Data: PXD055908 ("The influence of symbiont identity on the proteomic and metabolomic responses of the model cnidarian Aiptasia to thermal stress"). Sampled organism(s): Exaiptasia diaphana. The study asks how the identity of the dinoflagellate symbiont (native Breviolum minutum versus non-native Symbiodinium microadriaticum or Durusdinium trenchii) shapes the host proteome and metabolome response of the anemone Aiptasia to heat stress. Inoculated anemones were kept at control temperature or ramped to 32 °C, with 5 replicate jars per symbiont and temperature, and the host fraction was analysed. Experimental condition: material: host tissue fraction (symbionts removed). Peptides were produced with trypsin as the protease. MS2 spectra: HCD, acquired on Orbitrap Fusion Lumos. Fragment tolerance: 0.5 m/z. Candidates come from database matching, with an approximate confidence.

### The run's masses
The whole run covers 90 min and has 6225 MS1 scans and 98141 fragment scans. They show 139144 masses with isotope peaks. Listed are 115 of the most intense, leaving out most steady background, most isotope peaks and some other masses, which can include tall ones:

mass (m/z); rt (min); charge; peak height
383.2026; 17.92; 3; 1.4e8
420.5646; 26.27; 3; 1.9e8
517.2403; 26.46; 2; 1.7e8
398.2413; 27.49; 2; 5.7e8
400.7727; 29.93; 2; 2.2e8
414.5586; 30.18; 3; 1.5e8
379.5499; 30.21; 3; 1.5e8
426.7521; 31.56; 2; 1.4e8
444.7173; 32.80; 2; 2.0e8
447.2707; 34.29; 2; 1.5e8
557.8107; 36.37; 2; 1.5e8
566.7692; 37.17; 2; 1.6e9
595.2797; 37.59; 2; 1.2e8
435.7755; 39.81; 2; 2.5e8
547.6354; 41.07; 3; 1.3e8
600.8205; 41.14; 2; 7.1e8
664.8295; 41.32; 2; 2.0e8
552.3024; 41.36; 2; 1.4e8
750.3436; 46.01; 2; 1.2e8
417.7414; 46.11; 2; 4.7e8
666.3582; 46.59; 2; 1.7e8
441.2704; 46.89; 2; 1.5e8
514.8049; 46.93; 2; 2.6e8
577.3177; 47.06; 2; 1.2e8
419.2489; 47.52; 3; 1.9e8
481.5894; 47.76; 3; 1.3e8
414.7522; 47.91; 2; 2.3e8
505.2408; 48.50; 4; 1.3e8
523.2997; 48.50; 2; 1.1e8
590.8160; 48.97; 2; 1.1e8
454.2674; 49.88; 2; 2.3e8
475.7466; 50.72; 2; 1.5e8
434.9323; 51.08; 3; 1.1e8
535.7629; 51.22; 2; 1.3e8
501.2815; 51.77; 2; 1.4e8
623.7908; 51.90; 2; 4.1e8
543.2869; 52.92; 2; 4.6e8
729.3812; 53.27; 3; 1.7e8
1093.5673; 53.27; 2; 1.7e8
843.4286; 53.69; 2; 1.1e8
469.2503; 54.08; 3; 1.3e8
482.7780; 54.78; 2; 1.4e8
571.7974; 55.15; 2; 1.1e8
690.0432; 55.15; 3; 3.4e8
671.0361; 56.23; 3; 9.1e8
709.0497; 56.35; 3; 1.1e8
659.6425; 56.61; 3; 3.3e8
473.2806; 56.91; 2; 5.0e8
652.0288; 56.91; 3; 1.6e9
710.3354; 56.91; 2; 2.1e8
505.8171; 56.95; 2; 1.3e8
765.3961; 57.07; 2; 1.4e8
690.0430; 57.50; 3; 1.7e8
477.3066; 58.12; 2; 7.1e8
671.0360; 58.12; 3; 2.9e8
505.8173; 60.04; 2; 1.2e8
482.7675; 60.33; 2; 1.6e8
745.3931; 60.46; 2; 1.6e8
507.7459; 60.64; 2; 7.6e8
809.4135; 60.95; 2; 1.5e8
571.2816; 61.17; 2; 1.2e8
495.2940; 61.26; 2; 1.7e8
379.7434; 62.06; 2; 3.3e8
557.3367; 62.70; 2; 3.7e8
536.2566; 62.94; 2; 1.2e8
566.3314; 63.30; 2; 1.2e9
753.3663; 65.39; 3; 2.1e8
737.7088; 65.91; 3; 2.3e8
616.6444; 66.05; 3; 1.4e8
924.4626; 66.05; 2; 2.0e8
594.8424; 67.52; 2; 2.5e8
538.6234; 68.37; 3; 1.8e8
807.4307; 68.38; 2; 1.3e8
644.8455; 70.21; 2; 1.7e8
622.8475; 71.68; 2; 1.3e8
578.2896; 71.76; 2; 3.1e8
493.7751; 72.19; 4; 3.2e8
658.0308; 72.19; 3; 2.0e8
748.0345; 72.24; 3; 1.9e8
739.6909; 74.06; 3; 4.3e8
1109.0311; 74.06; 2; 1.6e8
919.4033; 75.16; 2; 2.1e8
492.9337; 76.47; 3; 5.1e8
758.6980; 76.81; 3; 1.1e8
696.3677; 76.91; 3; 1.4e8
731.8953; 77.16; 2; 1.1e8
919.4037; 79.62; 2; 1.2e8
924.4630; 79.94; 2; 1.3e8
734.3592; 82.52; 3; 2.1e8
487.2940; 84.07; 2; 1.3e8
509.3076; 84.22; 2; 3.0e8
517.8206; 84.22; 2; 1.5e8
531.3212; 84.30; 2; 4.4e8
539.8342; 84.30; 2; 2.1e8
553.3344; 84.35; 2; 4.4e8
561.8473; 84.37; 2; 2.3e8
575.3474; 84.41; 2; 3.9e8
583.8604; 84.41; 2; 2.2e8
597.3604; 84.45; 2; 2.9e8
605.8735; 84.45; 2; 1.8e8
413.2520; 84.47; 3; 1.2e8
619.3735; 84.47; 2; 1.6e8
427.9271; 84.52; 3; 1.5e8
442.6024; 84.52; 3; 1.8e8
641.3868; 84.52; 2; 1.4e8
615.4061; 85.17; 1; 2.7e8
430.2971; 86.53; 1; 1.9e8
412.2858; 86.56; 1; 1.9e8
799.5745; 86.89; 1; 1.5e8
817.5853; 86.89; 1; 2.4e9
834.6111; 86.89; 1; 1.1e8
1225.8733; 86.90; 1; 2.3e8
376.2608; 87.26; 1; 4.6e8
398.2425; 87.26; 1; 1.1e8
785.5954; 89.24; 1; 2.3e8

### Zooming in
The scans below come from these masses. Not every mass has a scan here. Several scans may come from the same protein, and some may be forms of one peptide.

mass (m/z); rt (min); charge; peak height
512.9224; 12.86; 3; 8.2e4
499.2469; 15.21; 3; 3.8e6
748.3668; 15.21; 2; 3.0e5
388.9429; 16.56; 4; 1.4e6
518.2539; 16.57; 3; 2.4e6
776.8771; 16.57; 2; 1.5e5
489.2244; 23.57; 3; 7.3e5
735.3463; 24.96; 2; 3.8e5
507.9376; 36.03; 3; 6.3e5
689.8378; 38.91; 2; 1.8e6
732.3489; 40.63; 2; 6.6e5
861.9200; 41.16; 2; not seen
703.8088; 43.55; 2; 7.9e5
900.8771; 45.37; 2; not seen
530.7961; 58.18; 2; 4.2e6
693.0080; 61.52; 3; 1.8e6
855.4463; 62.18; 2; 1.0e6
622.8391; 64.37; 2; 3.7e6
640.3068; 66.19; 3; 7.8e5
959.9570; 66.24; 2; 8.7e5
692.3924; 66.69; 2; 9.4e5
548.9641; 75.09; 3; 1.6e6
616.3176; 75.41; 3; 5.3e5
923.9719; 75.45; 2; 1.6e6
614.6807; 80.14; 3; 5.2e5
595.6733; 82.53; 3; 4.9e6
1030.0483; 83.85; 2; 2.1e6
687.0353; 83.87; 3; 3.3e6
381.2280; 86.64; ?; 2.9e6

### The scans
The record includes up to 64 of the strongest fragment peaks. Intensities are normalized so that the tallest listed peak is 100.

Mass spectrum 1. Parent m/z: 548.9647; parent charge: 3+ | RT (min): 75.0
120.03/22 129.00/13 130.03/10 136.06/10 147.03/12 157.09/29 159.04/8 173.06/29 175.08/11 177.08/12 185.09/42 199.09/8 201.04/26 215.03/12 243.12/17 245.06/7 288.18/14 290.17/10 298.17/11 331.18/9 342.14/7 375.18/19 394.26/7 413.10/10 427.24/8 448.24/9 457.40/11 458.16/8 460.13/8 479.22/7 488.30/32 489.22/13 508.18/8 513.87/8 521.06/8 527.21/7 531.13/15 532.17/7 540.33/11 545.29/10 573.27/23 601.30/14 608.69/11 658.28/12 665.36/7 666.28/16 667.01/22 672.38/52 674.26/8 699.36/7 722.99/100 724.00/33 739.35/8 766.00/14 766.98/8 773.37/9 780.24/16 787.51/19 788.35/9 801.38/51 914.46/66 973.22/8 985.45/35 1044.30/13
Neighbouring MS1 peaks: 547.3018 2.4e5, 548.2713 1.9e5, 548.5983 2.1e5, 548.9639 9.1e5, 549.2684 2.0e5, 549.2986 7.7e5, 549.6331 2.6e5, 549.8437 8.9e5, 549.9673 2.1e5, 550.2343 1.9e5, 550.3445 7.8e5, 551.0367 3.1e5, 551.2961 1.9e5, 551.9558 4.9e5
Explained peaks: 175.08: y_1+ +R, 288.18: y_2+ +I, 375.18: y_3+ +S, 488.30: y_4+ +I, 601.30: y_5+ +L, 672.38: y_6+ +A, 394.26: y_7++ +D, 531.13: y_9++ +LC(cam), 608.69: y_10++ +R, 666.28: y_11++ +D, 722.99: y_12++ +L, 201.04: b_2+ +AE, 1044.30: b_9+, 157.09: y_1-H2O+, 513.87: b_9-H2O++, 173.06: a_2+, 787.51: y_7+ or y_13++, 489.22: y_4+ isotope
Candidate: AELDRLC(cam)DALISIR [almost certain, 99%]
From: glycine dehydrogenase (aminomethyl-transferring) (A0A913YKH8)

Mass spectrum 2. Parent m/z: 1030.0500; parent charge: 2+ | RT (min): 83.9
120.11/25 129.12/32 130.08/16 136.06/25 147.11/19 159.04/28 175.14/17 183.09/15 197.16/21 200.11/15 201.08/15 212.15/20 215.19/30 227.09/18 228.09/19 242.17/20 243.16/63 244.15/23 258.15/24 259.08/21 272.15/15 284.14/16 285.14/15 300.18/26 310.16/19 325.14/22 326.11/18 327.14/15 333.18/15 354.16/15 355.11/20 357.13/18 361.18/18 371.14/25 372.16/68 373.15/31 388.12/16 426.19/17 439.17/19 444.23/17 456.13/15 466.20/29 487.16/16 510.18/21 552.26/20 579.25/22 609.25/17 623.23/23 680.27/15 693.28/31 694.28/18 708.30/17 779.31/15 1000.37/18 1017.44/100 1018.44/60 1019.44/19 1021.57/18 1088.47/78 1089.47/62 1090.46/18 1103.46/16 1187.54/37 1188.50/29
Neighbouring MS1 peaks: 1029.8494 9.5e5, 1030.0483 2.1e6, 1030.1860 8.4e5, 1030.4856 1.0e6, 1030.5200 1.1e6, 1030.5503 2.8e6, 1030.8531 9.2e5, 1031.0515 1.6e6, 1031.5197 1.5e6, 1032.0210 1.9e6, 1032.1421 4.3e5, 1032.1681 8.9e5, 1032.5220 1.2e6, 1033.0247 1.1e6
Explained peaks: 147.11: y_1+ +K, 310.16: y_2+ +Y, 466.20: y_4+ +GV, 579.25: y_5+ +L, 693.28: y_6+ +N, 1017.44: y_9+ +PNI, 1088.47: y_10+ +A, 1187.54: y_11+ +V, 243.16: b_2+ +IE, 372.16: b_3+ +E, 129.12: y_1-H2O+, 354.16: b_3-H2O+, 215.19: a_2+, 136.06: immonium Y, 159.04: immonium W, 694.28: y_6+ isotope, 1018.44: y_9+ isotope, 1089.47: y_10+ isotope, 1188.50: y_11+ isotope
Candidate: IEEINSWVAPNINLGVYK [almost certain, 99%]
From: GST C-terminal domain-containing protein (A0A913Y6X6)

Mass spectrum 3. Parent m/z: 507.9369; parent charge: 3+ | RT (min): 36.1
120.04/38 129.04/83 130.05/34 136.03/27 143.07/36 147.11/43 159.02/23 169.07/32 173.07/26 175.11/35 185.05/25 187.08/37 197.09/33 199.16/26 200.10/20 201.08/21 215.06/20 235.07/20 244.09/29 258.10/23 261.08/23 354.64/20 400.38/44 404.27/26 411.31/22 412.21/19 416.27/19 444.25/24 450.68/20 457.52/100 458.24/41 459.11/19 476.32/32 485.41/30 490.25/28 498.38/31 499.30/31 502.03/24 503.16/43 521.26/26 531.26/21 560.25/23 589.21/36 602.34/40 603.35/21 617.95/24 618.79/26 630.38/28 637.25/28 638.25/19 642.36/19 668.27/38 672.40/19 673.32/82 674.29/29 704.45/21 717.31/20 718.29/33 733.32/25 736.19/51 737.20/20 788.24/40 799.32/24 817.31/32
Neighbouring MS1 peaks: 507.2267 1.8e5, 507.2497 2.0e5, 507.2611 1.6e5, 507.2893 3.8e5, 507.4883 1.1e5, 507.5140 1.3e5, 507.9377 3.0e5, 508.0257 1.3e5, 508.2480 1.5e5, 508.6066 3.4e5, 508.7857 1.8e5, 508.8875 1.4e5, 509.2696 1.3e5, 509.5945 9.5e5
Explained peaks: 175.11: y_1+ +R, 404.27: y_3+ +QT, 503.16: y_4+ +V, 602.34: y_5+ +V, 673.32: y_6+ +A, 704.45: y_12++, 637.25: b_5+, 736.19: b_6+ +V, 258.10: y_2-H2O+ or b_2-NH3+, 603.35: y_5+ isotope, 737.20: b_6+ isotope
Candidate: NC(cam)HPQVIAVVQTR [almost certain, 99%]
From: glycine dehydrogenase (aminomethyl-transferring) (A0A913YKH8)

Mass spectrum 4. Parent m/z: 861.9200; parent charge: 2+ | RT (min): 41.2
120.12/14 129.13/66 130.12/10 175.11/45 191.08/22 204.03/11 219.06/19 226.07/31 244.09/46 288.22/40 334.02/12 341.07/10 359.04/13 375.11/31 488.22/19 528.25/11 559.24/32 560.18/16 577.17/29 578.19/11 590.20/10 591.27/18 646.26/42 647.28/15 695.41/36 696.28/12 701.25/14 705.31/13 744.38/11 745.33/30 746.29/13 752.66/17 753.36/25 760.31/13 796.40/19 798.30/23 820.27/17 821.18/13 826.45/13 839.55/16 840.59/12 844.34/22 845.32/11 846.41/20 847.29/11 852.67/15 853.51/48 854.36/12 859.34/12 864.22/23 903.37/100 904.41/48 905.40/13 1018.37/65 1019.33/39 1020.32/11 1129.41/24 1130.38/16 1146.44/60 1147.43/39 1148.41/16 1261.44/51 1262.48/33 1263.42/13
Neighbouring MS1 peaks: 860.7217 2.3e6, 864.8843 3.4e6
Explained peaks: 175.11: y_1+ +R, 288.22: y_2+ +L, 488.22: y_4+ +AE, 559.24: y_5+ +A, 646.26: y_6+ +S, 745.33: y_7+ +V, 846.41: y_8+ +T, 903.37: y_9+ +G, 1018.37: y_10+ +D, 1146.44: y_11+ +Q, 1261.44: y_12+ +D, 695.41: y_13++ +K, 826.45: y_15++ +FD, 219.06: b_2+ +AF, 334.02: b_3+ +D, 577.17: b_5+ +KD, 705.31: b_6+ +Q, 820.27: b_7+ +D, 859.34: b_8-H2O+, 191.08: a_2+, 120.12: immonium F, 578.19: b_5+ isotope, 647.28: y_6+ isotope, 746.29: y_7+ isotope, 847.29: y_8+ isotope, 904.41: y_9+ isotope, 1019.33: y_10+ isotope, 1147.43: y_11+ isotope, 1262.48: y_12+ isotope
Candidate: AFDKDQDGTVSAAELR [almost certain, 99%]
From: EF-hand domain-containing protein (A0A913X793)

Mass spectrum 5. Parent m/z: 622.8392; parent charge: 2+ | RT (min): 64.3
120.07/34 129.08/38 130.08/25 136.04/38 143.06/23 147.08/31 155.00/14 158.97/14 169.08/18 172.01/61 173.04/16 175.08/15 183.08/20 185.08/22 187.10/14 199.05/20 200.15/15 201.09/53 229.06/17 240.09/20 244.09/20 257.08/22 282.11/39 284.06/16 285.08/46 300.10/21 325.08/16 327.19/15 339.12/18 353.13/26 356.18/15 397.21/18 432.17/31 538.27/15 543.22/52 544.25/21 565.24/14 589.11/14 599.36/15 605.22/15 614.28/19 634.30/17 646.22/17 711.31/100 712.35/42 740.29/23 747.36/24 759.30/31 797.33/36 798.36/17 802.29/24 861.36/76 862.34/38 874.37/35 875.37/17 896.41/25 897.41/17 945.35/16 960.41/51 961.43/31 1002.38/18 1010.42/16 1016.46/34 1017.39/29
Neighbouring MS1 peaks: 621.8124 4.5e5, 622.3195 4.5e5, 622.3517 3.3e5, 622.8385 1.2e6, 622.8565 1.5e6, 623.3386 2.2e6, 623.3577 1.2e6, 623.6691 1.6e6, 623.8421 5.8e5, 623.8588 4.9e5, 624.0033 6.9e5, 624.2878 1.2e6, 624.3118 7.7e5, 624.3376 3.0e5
Explained peaks: 147.08: y_1+ +K, 543.22: y_4+ +PWL, 614.28: y_5+ +A, 711.31: y_6+ +P, 356.18: y_6++, 874.37: y_7+ +Y, 945.35: y_8+ +A, 1016.46: y_9+ +A, 229.06: b_2+ +EV, 300.10: b_3+ +A, 129.08: y_1-H2O+, 282.11: b_3-H2O+, 353.13: b_4-H2O+, 201.09: a_2+, 136.04: immonium Y, 158.97: immonium W, 544.25: y_4+ isotope, 712.35: y_6+ isotope, 875.37: y_7+ isotope
Candidate: EVAAYPAPWLK [almost certain, 99%]
From: glycine dehydrogenase (aminomethyl-transferring) (A0A913YKH8)

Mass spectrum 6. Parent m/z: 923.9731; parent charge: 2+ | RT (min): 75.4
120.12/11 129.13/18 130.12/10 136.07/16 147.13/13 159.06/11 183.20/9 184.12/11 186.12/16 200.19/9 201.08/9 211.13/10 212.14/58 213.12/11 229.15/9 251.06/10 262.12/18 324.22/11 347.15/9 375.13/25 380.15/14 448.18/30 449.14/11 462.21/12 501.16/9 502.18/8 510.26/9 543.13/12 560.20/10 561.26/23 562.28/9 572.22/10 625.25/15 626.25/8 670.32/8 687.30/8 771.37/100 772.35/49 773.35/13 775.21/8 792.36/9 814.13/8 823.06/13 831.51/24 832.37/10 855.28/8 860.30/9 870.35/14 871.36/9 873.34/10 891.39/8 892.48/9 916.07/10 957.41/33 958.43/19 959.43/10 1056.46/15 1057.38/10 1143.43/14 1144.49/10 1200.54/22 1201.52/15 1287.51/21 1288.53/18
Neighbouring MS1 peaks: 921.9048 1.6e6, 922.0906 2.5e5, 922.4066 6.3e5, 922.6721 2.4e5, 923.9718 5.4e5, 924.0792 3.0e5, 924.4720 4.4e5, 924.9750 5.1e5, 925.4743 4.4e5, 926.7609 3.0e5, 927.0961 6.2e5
Explained peaks: 147.13: y_1+ +K, 262.12: y_2+ +D, 448.18: y_3+ +W, 561.26: y_4+ +L, 771.37: y_6+ +PL, 870.35: y_7+ +V, 957.41: y_8+ +S, 1056.46: y_9+ +V, 1143.43: y_10+ +S, 572.22: y_10++, 1200.54: y_11+ +G, 1287.51: y_12+ +S, 831.51: y_15++ +PNY, 186.12: b_2+ +AN, 560.20: b_5+ +PNY, 380.15: b_4-NH3+, 543.13: b_5-NH3+, 687.30: b_7-NH3+, 873.34: b_9-NH3+, 136.07: immonium Y, 159.06: immonium W, 449.14: y_3+ isotope, 562.28: y_4+ isotope, 772.35: y_6+ isotope, 871.36: y_7+ isotope, 958.43: y_8+ isotope, 1057.38: y_9+ isotope, 1144.49: y_10+ isotope, 1201.52: y_11+ isotope, 1288.53: y_12+ isotope
Candidate: ANPNYSGSVSVPLLWDK [almost certain, 99%]
From: GST C-terminal domain-containing protein (A0A913Y6X6)

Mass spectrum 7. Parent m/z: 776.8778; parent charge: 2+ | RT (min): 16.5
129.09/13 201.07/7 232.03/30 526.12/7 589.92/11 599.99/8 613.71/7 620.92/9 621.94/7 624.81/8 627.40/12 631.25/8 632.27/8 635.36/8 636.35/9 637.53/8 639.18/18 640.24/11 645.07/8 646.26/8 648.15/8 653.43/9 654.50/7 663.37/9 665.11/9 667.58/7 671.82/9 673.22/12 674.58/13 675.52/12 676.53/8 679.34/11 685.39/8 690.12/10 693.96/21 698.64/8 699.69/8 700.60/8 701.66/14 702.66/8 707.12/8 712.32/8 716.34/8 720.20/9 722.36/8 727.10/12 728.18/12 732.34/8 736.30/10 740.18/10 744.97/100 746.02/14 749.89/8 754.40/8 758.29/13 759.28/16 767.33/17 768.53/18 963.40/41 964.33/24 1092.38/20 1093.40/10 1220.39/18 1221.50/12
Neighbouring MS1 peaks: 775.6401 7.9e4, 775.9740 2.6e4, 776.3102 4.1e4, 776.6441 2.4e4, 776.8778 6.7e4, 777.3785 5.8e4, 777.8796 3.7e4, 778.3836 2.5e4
Explained peaks: 232.03: y_2+ +GR, 639.18: y_5+ +YED, 767.33: y_6+ +K, 963.40: y_8+ +PV, 1092.38: y_9+ +E, 1220.39: y_10+ +Q, 589.92: b_4+, 964.33: y_8+ isotope, 1093.40: y_9+ isotope, 1221.50: y_10+ isotope
Candidate: (cam)-M(ox)KQEPVKYEDGR [highly likely, 90%]
From: Uncharacterized protein (A0A913XH81)

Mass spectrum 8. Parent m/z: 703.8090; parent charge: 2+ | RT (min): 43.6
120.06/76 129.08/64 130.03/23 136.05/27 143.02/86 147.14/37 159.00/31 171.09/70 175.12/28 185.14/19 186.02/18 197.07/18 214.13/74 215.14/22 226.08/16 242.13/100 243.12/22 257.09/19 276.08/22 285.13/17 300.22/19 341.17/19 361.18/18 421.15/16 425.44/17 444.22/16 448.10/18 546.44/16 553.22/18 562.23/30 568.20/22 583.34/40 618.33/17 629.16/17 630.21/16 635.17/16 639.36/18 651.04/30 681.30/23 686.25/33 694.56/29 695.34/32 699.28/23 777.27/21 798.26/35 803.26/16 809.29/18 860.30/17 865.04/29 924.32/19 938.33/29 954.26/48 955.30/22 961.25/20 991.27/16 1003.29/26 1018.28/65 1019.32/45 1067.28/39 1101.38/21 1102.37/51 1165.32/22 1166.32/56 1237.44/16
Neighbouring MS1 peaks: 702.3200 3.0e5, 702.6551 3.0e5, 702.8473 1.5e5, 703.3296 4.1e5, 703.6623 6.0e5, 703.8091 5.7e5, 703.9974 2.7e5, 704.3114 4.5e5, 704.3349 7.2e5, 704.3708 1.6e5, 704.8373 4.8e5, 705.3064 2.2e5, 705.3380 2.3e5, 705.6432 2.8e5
Explained peaks: 147.14: y_1+ +K, 651.04: y_5+, 798.26: y_6+ +M(ox), 961.25: y_7+ +Y, 1018.28: y_8+ +G, 1165.32: y_9+ +F, 583.34: y_9++, 171.09: b_2+ +IG, 242.13: b_3+ +A, 1102.37: b_9+, 129.08: y_1-H2O+, 448.10: y_4-NH3+, 924.32: b_8-H2O+, 143.02: a_2+, 214.13: a_3+, 361.18: a_4+, 120.06: immonium F, 136.05: immonium Y, 1019.32: y_8+ isotope
Candidate: IGAFGYM(ox)E(cam)C(cam)SAK [more likely than not, 70%]
From: Uncharacterized protein (A0A913XH81), if the peptide is right

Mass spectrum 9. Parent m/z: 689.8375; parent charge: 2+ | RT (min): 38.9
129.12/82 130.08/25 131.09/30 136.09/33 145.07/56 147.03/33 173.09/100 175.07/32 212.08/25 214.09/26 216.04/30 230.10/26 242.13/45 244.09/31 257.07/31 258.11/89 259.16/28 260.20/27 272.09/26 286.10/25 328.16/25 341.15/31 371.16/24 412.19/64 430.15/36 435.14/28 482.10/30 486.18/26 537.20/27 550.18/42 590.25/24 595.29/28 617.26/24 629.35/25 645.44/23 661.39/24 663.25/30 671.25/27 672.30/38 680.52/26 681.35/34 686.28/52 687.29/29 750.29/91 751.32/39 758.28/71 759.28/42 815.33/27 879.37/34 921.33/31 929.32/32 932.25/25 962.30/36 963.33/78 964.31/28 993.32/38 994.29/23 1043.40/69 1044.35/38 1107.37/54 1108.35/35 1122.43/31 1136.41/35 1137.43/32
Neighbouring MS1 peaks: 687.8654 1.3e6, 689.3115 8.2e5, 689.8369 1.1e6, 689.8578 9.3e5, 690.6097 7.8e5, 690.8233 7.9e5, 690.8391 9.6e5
Explained peaks: 175.07: y_1+ +R, 435.14: y_3+ +IM(ox), 550.18: y_4+ +D, 663.25: y_5+ +I, 750.29: y_6+ +S, 879.37: y_7+ +E, 993.32: y_8+ +N, 1107.37: y_9+ +N, 173.09: b_2+ +TA, 272.09: b_3+ +V, 629.35: b_6+ +NNE, 482.10: b_5-H2O+, 145.07: a_2+, 244.09: a_3+, 751.32: y_6+ isotope, 994.29: y_8+ isotope, 1108.35: y_9+ isotope
Candidate: TAVNNESIDIM(ox)R [almost certain, 99%]
From: GST C-terminal domain-containing protein (A0A913Y6X6)

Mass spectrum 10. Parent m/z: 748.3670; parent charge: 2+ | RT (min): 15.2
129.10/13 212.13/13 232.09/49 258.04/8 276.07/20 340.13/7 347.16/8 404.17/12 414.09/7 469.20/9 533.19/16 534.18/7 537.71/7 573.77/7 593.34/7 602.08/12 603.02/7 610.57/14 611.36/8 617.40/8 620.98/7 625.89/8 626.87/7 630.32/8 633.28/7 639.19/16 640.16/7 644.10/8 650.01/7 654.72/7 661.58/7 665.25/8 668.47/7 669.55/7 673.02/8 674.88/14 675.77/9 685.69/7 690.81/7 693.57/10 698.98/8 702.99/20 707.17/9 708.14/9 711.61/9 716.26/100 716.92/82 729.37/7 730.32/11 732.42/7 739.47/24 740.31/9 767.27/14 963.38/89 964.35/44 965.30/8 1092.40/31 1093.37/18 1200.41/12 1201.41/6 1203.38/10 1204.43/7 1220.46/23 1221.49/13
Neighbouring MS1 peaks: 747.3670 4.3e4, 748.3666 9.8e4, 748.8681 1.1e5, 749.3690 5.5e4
Compared with scan 7, the neutral mass is about 57.02 Da lighter. Recurring here: scan 7's y_2+, y_5+, y_6+, y_8+, y_9+ and y_10+. Moved by the same mass: scan 7's b_4+ to 533.19.
Explained peaks: 232.09: y_2+ +GR, 347.16: y_3+ +D, 639.19: y_5+ +YE, 767.27: y_6+ +K, 963.38: y_8+ +PV, 1092.40: y_9+ +E, 1220.46: y_10+ +Q, 674.88: y_11++ +K, 276.07: b_2+ +M(ox)K, 404.17: b_3+ +Q, 533.19: b_4+ +E, 630.32: b_5+ +P, 729.37: b_6+ +V, 537.71: y_9-H2O++, 258.04: b_2-H2O+, 739.47: precursor-H2O++, 534.18: b_4+ isotope, 640.16: y_5+ isotope, 964.35: y_8+ isotope, 1093.37: y_9+ isotope, 1221.49: y_10+ isotope
Candidate: M(ox)KQEPVKYEDGR [almost certain, 99%]
From: Uncharacterized protein (A0A913XH81)

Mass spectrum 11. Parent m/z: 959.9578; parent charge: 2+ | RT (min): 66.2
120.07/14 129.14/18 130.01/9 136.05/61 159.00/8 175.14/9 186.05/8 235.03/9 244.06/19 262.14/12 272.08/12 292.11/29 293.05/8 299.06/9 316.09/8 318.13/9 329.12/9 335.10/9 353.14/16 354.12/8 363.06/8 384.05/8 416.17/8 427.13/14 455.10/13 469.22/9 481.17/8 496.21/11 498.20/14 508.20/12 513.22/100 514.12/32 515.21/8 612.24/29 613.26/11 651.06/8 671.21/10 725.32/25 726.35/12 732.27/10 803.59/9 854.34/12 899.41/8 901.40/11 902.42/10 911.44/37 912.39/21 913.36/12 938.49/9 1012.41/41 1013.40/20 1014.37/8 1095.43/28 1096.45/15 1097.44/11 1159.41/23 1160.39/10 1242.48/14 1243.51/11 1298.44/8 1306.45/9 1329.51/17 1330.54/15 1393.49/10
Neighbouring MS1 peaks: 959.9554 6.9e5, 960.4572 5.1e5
Explained peaks: 175.14: y_1+ +R, 272.08: y_2+ +P, 329.12: y_3+ +G, 416.17: y_4+ +S, 513.22: y_5+ +P, 612.24: y_6+ +V, 725.32: y_7+ +I, 854.34: y_8+ +E, 911.44: y_9+ +G, 1012.41: y_10+ +T, 1159.41: y_11+ +M(ox), 1306.45: y_12+ +F, 1393.49: y_13+ +S, 292.11: b_3+ +AGY, 455.10: b_4+ +Y, 496.21: y_5-NH3+, 508.20: b_5-H2O+, 427.13: a_4+, 498.20: a_5+, 732.27: a_7+, 120.07: immonium F, 136.05: immonium Y, 514.12: y_5+ isotope, 726.35: y_7+ isotope, 912.39: y_9+ isotope, 1013.40: y_10+ isotope, 1160.39: y_11+ isotope
Candidate: AGYYASFM(ox)TGEIVPSGPR [almost certain, 99%]
From: GST C-terminal domain-containing protein (A0A913Y6X6)

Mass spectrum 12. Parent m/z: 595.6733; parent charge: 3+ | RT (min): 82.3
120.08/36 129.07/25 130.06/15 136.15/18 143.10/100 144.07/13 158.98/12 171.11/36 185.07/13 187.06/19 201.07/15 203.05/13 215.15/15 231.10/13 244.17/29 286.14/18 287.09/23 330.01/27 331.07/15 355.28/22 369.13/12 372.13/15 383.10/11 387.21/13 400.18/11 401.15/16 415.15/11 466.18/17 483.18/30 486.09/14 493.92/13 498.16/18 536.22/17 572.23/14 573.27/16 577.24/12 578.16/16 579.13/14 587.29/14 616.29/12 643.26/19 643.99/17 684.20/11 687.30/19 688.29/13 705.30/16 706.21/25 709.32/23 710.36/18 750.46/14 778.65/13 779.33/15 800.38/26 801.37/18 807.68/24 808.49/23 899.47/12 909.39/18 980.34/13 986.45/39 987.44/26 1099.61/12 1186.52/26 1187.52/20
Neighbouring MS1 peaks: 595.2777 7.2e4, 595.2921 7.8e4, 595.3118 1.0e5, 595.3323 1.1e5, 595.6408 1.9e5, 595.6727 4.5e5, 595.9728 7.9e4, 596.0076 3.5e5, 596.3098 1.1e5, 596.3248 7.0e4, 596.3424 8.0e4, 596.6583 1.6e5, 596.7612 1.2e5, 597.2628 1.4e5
Explained peaks: 244.17: y_2+ +PK, 372.13: y_3+ +K, 572.23: y_5+ +SI, 687.30: y_6+ +D, 800.38: y_7+ +L, 899.47: y_8+ +V, 986.45: y_9+ +S, 493.92: y_9++, 1099.61: y_10+ +I, 1186.52: y_11+ +S, 643.26: y_12++ +V, 750.46: y_14++ +DV, 171.11: b_2+ +GL, 286.14: b_3+ +D, 401.15: b_4+ +D, 400.18: b_8++, 129.07: y_1-H2O+, 383.10: b_4-H2O+, 143.10: a_2+, 987.44: y_9+ isotope, 1187.52: y_11+ isotope
Candidate: GLDDVVSISVLDSIKPK [almost certain, 99%]
From: GST C-terminal domain-containing protein (A0A913Y6X6)

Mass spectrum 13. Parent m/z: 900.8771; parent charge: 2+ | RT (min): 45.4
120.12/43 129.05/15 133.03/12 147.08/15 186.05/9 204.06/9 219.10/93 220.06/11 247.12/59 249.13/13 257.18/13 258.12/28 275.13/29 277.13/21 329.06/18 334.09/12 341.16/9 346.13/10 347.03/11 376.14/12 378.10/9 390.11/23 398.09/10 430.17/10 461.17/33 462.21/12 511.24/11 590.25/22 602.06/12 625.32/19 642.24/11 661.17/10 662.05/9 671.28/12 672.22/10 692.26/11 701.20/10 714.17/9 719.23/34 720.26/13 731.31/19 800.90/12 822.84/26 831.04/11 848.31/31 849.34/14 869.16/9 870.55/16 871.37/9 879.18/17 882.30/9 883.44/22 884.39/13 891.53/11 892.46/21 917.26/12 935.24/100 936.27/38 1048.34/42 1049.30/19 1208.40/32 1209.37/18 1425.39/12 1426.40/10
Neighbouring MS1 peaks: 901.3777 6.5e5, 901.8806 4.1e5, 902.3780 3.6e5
Explained peaks: 147.08: y_1+ +K, 275.13: y_2+ +Q, 390.11: y_3+ +D, 461.17: y_4+ +A, 590.25: y_5+ +E, 719.23: y_6+ +E, 848.31: y_7+ +E, 935.24: y_8+ +S, 1048.34: y_9+ +L, 1208.40: y_10+ +C(cam), 1425.39: y_12+ +GC(cam), 247.12: b_2+ +VF, 376.14: b_3+ +E, 129.05: y_1-H2O+, 257.18: y_2-H2O+, 258.12: y_2-NH3+, 701.20: y_6-H2O+, 219.10: a_2+, 120.12: immonium F, 462.21: y_4+ isotope, 720.26: y_6+ isotope, 849.34: y_7+ isotope, 936.27: y_8+ isotope, 1049.30: y_9+ isotope, 1209.37: y_10+ isotope, 1426.40: y_12+ isotope
Candidate: VFEGC(cam)C(cam)LSEEEADQK [almost certain, 99%]
From: Uncharacterized protein (A0A913Y4T4)

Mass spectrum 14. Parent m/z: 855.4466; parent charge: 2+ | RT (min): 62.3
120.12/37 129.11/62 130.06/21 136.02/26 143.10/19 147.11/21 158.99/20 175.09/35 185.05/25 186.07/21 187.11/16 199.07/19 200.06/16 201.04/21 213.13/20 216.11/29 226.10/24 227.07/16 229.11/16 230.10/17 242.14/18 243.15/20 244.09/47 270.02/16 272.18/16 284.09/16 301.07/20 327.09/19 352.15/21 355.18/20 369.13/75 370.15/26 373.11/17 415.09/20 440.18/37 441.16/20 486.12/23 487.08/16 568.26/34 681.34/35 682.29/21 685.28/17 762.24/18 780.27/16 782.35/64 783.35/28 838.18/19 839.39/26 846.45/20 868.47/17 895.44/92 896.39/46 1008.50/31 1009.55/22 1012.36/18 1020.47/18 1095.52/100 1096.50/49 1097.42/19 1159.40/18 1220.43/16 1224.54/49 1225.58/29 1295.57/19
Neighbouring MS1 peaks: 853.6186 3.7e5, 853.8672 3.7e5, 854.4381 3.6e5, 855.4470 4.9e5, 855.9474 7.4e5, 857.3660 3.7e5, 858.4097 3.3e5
Explained peaks: 175.09: y_1+ +R, 272.18: y_2+ +P, 369.13: y_3+ +P, 440.18: y_4+ +A, 568.26: y_5+ +Q, 681.34: y_6+ +L, 782.35: y_7+ +T, 895.44: y_8+ +L, 1008.50: y_9+ +I, 1095.52: y_10+ +S, 1224.54: y_11+ +E, 1295.57: y_12+ +A, 244.09: b_2+ +NE, 301.07: b_3+ +G, 415.09: b_4+ +N, 486.12: b_5+ +A, 352.15: y_3-NH3+, 284.09: b_3-NH3+, 1012.36: b_10-NH3+, 216.11: a_2+, 846.45: precursor-H2O++, 370.15: y_3+ isotope, 783.35: y_7+ isotope, 896.39: y_8+ isotope, 1009.55: y_9+ isotope, 1096.50: y_10+ isotope, 1225.58: y_11+ isotope
Candidate: NEGNAESILTLQAPPR [almost certain, 99%]
From: Uncharacterized protein (A0A913Y4T4)

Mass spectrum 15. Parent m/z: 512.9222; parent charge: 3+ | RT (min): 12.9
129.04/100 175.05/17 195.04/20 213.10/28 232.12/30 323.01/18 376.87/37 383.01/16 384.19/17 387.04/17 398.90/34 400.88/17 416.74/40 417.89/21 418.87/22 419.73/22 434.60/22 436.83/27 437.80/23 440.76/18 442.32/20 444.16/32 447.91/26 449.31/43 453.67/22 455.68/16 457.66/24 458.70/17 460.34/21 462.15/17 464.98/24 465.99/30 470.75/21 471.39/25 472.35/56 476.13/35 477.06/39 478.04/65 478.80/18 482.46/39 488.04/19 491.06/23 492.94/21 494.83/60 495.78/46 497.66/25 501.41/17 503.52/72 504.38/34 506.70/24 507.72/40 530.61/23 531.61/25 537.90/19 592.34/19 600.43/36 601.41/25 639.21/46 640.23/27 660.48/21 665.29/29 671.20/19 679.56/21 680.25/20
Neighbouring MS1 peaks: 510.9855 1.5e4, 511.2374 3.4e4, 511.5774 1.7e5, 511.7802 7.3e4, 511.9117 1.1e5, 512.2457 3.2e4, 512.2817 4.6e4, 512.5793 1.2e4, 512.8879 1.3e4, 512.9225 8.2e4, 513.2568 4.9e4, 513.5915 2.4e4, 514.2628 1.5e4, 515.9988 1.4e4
Explained peaks: 175.05: y_1+ +R, 232.12: y_2+ +G, 476.13: y_4+ +ED, 639.21: y_5+ +Y, 384.19: y_6++ +K, 482.46: y_8++ +PV, 671.20: b_5+
Candidate: (cam)-MKQEPVKYEDGR [about even, 40%] / MKQE(cam)PVKYEDGR [less likely, 20%] / MK(cam)QEPVKYEDGR [less likely, 5%]
From: Uncharacterized protein (A0A913XH81), if the peptide is right

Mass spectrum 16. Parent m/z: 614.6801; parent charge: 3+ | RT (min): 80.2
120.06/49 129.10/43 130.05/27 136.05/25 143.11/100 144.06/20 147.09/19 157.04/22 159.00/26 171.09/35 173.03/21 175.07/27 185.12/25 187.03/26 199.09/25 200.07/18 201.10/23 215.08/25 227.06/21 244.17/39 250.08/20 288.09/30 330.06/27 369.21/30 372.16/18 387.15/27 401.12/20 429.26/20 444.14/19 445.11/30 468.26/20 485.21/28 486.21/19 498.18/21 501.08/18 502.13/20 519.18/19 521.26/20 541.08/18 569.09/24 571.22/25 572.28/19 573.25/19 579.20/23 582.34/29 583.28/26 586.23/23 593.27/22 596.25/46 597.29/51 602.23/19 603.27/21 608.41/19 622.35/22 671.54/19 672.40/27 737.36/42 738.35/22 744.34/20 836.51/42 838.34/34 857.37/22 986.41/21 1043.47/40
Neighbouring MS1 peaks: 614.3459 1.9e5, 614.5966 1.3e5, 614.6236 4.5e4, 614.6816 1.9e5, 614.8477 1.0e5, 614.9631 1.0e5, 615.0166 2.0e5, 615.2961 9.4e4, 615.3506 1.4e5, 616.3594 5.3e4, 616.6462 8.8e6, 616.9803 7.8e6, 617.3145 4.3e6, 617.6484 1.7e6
Relative to scan 12, this peptide measures about 57.02 Da heavier. Shared peaks include scan 12's b_2+, b_4+, y_2+ and y_3+. Shifted by that mass: that scan's y_6+ to 744.34, y_7+ to 857.37, y_9+ to 1043.47.
Explained peaks: 147.09: y_1+ +K, 244.17: y_2+ +P, 372.16: y_3+ +K, 485.21: y_4+ +I, 744.34: y_6+ +D(cam)S, 857.37: y_7+ +L, 429.26: y_7++, 1043.47: y_9+ +SV, 579.20: y_10++ +I, 622.35: y_11++ +S, 836.51: y_15++, 171.09: b_2+ +GL, 401.12: b_4+ +DD, 129.10: y_1-H2O+, 227.06: y_2-NH3+, 468.26: y_4-NH3+, 143.11: a_2+
Candidate: GLDDVVSISVLD(cam)SIKPK [highly likely, 90%]
From: GST C-terminal domain-containing protein (A0A913Y6X6)

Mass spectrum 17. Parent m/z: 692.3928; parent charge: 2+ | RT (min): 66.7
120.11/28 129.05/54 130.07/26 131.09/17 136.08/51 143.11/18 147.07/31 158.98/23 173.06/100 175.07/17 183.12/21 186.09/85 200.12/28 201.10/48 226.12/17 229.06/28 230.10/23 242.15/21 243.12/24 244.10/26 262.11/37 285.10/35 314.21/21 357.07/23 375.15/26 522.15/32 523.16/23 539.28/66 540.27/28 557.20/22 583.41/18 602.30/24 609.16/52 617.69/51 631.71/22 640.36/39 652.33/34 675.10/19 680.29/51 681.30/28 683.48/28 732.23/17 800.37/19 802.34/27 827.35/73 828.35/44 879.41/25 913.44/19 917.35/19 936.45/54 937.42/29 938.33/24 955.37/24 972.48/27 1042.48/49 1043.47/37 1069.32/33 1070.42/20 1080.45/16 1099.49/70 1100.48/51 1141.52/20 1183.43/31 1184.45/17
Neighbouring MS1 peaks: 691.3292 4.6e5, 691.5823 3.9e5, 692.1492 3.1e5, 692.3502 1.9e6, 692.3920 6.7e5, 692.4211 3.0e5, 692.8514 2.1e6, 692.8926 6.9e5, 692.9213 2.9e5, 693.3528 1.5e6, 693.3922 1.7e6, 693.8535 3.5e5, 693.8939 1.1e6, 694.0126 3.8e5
Explained peaks: 175.07: y_1+ +R, 539.28: y_5+, 652.33: y_6+ +I, 879.41: y_8+ +NI, 936.45: y_9+ +G, 1099.49: y_10+ +Y, 129.05: b_1+ +(cam)-A, 186.09: b_2+ +G, 285.10: b_3+ +V, 732.23: b_7+, 602.30: b_6-NH3+, 827.35: b_8-H2O+, 683.48: precursor-H2O++, 136.08: immonium Y, 540.27: y_5+ isotope, 828.35: b_8-H2O+ isotope, 937.42: y_9+ isotope, 1100.48: y_10+ isotope
Candidate: (cam)-AGVYGNIIPIGPR [highly likely, 85%]
From: GST C-terminal domain-containing protein (A0A913Y6X6)

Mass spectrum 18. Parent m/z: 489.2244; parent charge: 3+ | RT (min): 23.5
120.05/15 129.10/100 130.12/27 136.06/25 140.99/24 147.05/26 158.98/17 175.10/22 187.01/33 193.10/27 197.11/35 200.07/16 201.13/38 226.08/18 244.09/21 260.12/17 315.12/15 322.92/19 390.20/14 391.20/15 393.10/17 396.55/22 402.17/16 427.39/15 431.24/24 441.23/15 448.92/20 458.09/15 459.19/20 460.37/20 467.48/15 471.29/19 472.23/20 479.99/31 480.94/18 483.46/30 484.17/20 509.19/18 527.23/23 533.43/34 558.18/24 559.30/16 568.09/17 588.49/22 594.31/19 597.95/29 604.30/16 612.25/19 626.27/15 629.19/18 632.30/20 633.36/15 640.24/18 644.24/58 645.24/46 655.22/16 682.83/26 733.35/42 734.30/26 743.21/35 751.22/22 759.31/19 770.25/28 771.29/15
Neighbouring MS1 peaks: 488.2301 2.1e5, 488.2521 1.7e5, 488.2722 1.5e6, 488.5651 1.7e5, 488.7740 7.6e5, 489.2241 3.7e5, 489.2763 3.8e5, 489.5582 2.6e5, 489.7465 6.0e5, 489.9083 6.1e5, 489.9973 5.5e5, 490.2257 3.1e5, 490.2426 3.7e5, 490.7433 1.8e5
Explained peaks: 175.10: y_1+ +R, 644.24: y_5+, 640.24: y_11++, 187.01: b_2+ +AD, 244.09: b_3+ +G, 226.08: b_3-H2O+, 158.98: a_2+, 483.46: precursor-H2O+++, 120.05: immonium F
Candidate: ADGSTDFQPEKDR [almost certain, 98%]
From: GST C-terminal domain-containing protein (A0A913Y6X6)

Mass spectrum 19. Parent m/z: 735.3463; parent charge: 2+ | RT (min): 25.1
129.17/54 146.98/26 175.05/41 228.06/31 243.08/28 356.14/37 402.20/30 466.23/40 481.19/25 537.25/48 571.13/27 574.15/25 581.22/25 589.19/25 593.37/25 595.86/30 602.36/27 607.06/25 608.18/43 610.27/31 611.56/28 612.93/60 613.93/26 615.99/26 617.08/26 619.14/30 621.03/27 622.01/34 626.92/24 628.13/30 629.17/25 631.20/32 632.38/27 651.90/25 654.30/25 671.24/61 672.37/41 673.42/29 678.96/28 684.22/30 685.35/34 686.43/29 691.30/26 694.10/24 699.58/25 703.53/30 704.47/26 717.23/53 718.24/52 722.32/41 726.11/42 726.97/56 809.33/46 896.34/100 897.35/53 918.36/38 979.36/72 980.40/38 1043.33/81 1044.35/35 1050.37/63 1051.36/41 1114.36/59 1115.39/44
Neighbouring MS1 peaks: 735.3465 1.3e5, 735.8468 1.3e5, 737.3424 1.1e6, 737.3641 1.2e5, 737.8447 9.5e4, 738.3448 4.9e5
Explained peaks: 175.05: y_1+ +R, 466.23: y_4+ +GYA, 537.25: y_5+ +A, 608.18: y_6+ +A, 722.32: y_7+ +N, 809.33: y_8+ +S, 896.34: y_9+ +S, 1043.33: y_10+ +M(ox), 1114.36: y_11+ +A, 622.01: y_12++ +Q, 678.96: y_13++ +N, 228.06: b_2+ +LN, 356.14: b_3+ +Q, 574.15: b_5+ +AM(ox), 726.11: precursor-H2O++, 897.35: y_9+ isotope, 1044.35: y_10+ isotope, 1115.39: y_11+ isotope
Candidate: LNQAM(ox)SSNAAGYAR [almost certain, 99%]
From: SCP domain-containing protein (A0A913X0G9)

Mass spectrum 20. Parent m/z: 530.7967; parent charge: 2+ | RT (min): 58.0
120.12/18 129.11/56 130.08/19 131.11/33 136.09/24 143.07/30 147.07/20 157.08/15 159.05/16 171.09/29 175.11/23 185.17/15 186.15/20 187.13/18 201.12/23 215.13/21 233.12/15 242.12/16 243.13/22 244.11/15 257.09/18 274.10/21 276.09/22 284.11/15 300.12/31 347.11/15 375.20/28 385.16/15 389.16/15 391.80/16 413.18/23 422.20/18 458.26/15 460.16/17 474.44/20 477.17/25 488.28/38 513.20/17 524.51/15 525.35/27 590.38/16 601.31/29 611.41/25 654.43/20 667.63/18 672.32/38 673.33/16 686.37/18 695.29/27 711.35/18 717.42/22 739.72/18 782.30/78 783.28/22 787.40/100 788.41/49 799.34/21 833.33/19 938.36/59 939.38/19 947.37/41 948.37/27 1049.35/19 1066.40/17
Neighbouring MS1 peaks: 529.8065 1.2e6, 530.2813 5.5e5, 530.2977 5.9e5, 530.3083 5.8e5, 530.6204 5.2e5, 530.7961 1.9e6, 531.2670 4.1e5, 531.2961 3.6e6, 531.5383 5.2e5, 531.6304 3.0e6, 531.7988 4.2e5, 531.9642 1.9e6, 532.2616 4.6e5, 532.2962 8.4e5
Against scan 1, this peptide measures about 584.29 Da lighter. Shared peaks include that scan's y_1+, y_3+, y_4+, y_5+ and y_6+. Shifted by that mass: that scan's b_9+ to 460.16 (b_4+ here).
Explained peaks: 175.11: y_1+ +R, 375.20: y_3+ +SI, 488.28: y_4+ +I, 601.31: y_5+ +L, 672.32: y_6+ +A, 787.40: y_7+ +D, 947.37: y_8+ +C(cam), 474.44: y_8++, 274.10: b_2+ +LC(cam), 389.16: b_3+ +D, 460.16: b_4+ +A, 686.37: b_6+ +LI, 157.08: y_1-H2O+, 673.33: y_6+ isotope, 788.41: y_7+ isotope, 948.37: y_8+ isotope
Candidate: LC(cam)DALISIR [highly likely, 95%]
From: glycine dehydrogenase (aminomethyl-transferring) (A0A913YKH8)

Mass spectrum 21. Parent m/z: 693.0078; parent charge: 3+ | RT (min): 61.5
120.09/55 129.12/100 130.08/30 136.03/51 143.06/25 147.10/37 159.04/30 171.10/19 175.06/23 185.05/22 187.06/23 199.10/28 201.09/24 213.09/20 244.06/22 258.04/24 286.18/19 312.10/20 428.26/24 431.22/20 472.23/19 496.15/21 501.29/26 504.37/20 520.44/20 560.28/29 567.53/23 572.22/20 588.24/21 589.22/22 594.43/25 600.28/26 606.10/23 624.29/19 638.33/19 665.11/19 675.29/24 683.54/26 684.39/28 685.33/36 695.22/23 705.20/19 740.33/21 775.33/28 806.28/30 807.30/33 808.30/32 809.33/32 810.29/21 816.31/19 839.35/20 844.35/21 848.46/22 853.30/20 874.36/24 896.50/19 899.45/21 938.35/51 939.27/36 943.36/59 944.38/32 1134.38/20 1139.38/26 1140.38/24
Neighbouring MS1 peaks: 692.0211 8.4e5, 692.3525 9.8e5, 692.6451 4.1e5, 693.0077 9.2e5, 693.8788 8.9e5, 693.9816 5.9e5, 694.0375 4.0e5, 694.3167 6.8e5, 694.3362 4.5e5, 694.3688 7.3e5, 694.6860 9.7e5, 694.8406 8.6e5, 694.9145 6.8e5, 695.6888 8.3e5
Explained peaks: 147.10: y_1+ +K, 496.15: y_4+ +GYE, 624.29: y_5+ +Q, 695.22: y_6+ +A, 938.35: y_8+ +DQ, 1134.38: y_10+ +PV, 600.28: b_5+, 844.35: b_7+ +PF, 943.36: b_8+ +V, 472.23: b_8++, 1139.38: b_10+ +PV, 129.12: y_1-H2O+, 258.04: y_2-H2O+, 572.22: a_5+, 816.31: a_7+, 120.09: immonium F, 136.03: immonium Y, 939.27: y_8+ isotope, 944.38: b_8+ isotope
Candidate: FSDIHPFVPVDQAQGYEK [almost certain, 98%]
From: glycine dehydrogenase (aminomethyl-transferring) (A0A913YKH8)

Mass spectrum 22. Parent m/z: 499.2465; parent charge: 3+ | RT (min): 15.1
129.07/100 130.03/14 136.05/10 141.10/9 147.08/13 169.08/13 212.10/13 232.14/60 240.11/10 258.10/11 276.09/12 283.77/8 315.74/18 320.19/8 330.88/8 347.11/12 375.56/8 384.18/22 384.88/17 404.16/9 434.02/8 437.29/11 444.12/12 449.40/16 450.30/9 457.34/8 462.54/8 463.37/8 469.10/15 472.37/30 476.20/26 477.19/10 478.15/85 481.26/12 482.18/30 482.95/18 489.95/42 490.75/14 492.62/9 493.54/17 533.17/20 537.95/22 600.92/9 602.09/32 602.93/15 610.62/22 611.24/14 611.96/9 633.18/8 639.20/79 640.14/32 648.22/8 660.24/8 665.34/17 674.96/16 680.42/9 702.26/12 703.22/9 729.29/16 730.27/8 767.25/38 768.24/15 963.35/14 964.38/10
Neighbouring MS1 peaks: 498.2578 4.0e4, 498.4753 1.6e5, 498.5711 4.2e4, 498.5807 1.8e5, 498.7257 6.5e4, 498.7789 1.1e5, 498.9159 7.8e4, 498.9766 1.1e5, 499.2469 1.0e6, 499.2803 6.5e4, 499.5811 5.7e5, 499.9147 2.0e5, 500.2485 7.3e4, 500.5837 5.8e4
The same neutral mass as scan 10, at another charge and at about the same time. The peaks in common include scan 10's b_4+, b_6+, y_2+, y_3+, y_5+, y_6+, y_8+ and y_11++.
Explained peaks: 232.14: y_2+ +GR, 347.11: y_3+ +D, 476.20: y_4+ +E, 639.20: y_5+ +Y, 320.19: y_5++, 767.25: y_6+ +K, 384.18: y_6++, 434.02: y_7++ +V, 963.35: y_8+ +P, 482.18: y_8++, 611.24: y_10++ +QE, 674.96: y_11++ +K, 276.09: b_2+ +M(ox)K, 404.16: b_3+ +Q, 533.17: b_4+ +E, 315.74: b_5++ +P, 729.29: b_6+ +V, 258.10: b_2-H2O+, 136.05: immonium Y, 477.19: y_4+ isotope, 640.14: y_5+ isotope, 730.27: b_6+ isotope, 768.24: y_6+ isotope, 964.38: y_8+ isotope
Candidate: M(ox)KQEPVKYEDGR [almost certain, 99%]
From: Uncharacterized protein (A0A913XH81)

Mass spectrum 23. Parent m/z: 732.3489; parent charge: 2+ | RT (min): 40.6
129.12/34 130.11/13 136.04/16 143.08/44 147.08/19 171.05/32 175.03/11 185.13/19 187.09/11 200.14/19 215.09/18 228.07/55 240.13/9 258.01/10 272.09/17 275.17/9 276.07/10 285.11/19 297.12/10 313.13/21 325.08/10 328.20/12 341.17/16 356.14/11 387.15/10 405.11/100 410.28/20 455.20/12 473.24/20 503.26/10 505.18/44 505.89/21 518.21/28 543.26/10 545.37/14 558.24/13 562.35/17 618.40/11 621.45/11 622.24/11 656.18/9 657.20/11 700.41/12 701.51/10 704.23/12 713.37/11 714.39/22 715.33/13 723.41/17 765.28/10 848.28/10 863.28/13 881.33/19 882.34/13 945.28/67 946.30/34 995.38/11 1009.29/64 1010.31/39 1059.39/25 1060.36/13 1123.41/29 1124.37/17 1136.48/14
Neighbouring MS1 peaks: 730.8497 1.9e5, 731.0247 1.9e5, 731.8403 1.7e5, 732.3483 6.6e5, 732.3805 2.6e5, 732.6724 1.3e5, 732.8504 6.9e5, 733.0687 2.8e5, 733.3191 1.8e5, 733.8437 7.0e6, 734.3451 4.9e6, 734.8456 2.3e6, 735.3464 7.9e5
Explained peaks: 147.08: y_1+ +K, 275.17: y_2+ +Q, 503.26: y_4+ +DI, 618.40: y_5+ +D, 765.28: y_6+ +M(ox), 1009.29: y_8+ +PM(ox), 505.18: y_8++, 1123.41: y_9+ +N, 562.35: y_9++, 171.05: b_2+ +AV, 228.07: b_3+ +G, 341.17: b_4+ +L, 455.20: b_5+ +N, 129.12: y_1-H2O+, 1059.39: b_10-NH3+, 143.08: a_2+, 200.14: a_3+, 313.13: a_4+, 723.41: precursor-H2O++, 1010.31: y_8+ isotope, 1060.36: b_10-NH3+ isotope, 1124.37: y_9+ isotope
Candidate: AVGLNPM(ox)M(ox)DDIQK [almost certain, 99%]
From: EF-hand domain-containing protein (A0A913X793)

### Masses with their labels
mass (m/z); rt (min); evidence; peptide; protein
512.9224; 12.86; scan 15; (cam)-MKQEPVKYEDGR (only a guess); Uncharacterized protein (A0A913XH81), if the peptide is right
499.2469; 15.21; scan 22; M(ox)KQEPVKYEDGR; Uncharacterized protein (A0A913XH81)
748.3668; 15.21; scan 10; M(ox)KQEPVKYEDGR; Uncharacterized protein (A0A913XH81)
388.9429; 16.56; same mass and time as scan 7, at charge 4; (cam)-M(ox)KQEPVKYEDGR; Uncharacterized protein (A0A913XH81)
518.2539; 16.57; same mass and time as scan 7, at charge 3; (cam)-M(ox)KQEPVKYEDGR; Uncharacterized protein (A0A913XH81)
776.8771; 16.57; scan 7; (cam)-M(ox)KQEPVKYEDGR; Uncharacterized protein (A0A913XH81)
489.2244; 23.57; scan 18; ADGSTDFQPEKDR; GST C-terminal domain-containing protein (A0A913Y6X6)
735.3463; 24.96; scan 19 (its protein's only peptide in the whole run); LNQAM(ox)SSNAAGYAR; SCP domain-containing protein (A0A913X0G9) (rests on one peptide)
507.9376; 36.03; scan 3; NC(cam)HPQVIAVVQTR; glycine dehydrogenase (aminomethyl-transferring) (A0A913YKH8)
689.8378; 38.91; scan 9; TAVNNESIDIM(ox)R; GST C-terminal domain-containing protein (A0A913Y6X6)
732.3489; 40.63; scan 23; AVGLNPM(ox)M(ox)DDIQK; EF-hand domain-containing protein (A0A913X793)
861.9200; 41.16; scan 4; AFDKDQDGTVSAAELR; EF-hand domain-containing protein (A0A913X793)
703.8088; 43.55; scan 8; IGAFGYM(ox)E(cam)C(cam)SAK (uncertain); Uncharacterized protein (A0A913XH81), if the peptide is right
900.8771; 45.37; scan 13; VFEGC(cam)C(cam)LSEEEADQK; Uncharacterized protein (A0A913Y4T4)
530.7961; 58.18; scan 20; LC(cam)DALISIR; glycine dehydrogenase (aminomethyl-transferring) (A0A913YKH8)
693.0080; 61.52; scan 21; FSDIHPFVPVDQAQGYEK; glycine dehydrogenase (aminomethyl-transferring) (A0A913YKH8)
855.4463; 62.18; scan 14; NEGNAESILTLQAPPR; Uncharacterized protein (A0A913Y4T4)
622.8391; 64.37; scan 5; EVAAYPAPWLK; glycine dehydrogenase (aminomethyl-transferring) (A0A913YKH8)
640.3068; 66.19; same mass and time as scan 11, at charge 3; AGYYASFM(ox)TGEIVPSGPR; GST C-terminal domain-containing protein (A0A913Y6X6)
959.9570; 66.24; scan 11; AGYYASFM(ox)TGEIVPSGPR; GST C-terminal domain-containing protein (A0A913Y6X6)
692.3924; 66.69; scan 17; (cam)-AGVYGNIIPIGPR; GST C-terminal domain-containing protein (A0A913Y6X6)
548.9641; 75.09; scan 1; AELDRLC(cam)DALISIR; glycine dehydrogenase (aminomethyl-transferring) (A0A913YKH8)
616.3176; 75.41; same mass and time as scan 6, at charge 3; ANPNYSGSVSVPLLWDK; GST C-terminal domain-containing protein (A0A913Y6X6)
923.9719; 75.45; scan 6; ANPNYSGSVSVPLLWDK; GST C-terminal domain-containing protein (A0A913Y6X6)
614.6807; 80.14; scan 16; GLDDVVSISVLD(cam)SIKPK; GST C-terminal domain-containing protein (A0A913Y6X6)
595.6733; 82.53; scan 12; GLDDVVSISVLDSIKPK; GST C-terminal domain-containing protein (A0A913Y6X6)
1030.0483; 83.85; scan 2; IEEINSWVAPNINLGVYK; GST C-terminal domain-containing protein (A0A913Y6X6)
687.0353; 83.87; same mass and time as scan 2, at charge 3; IEEINSWVAPNINLGVYK; GST C-terminal domain-containing protein (A0A913Y6X6)
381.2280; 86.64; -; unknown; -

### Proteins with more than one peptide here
- Scans 1, 3, 5, 20 and 21: 5 peptides of glycine dehydrogenase (aminomethyl-transferring) (A0A913YKH8). These scans cover residues 57-69, 352-369, 659-672 and 712-722 of its 762 residues.
- Scans 2, 6, 9, 11, 12, 16, 17 and 18: 7 peptides of GST C-terminal domain-containing protein (A0A913Y6X6). These scans cover residues 46-62, 113-124, 153-170, 268-285, 305-317, 388-404 and 563-575 of its 588 residues.
- Scans 4 and 23: 2 peptides of EF-hand domain-containing protein (A0A913X793). These scans cover residues 39-51 and 90-105 of its 145 residues.
- Scans 13 and 14: 2 peptides of Uncharacterized protein (A0A913Y4T4). These scans cover residues 2-16 and 103-118 of its 358 residues.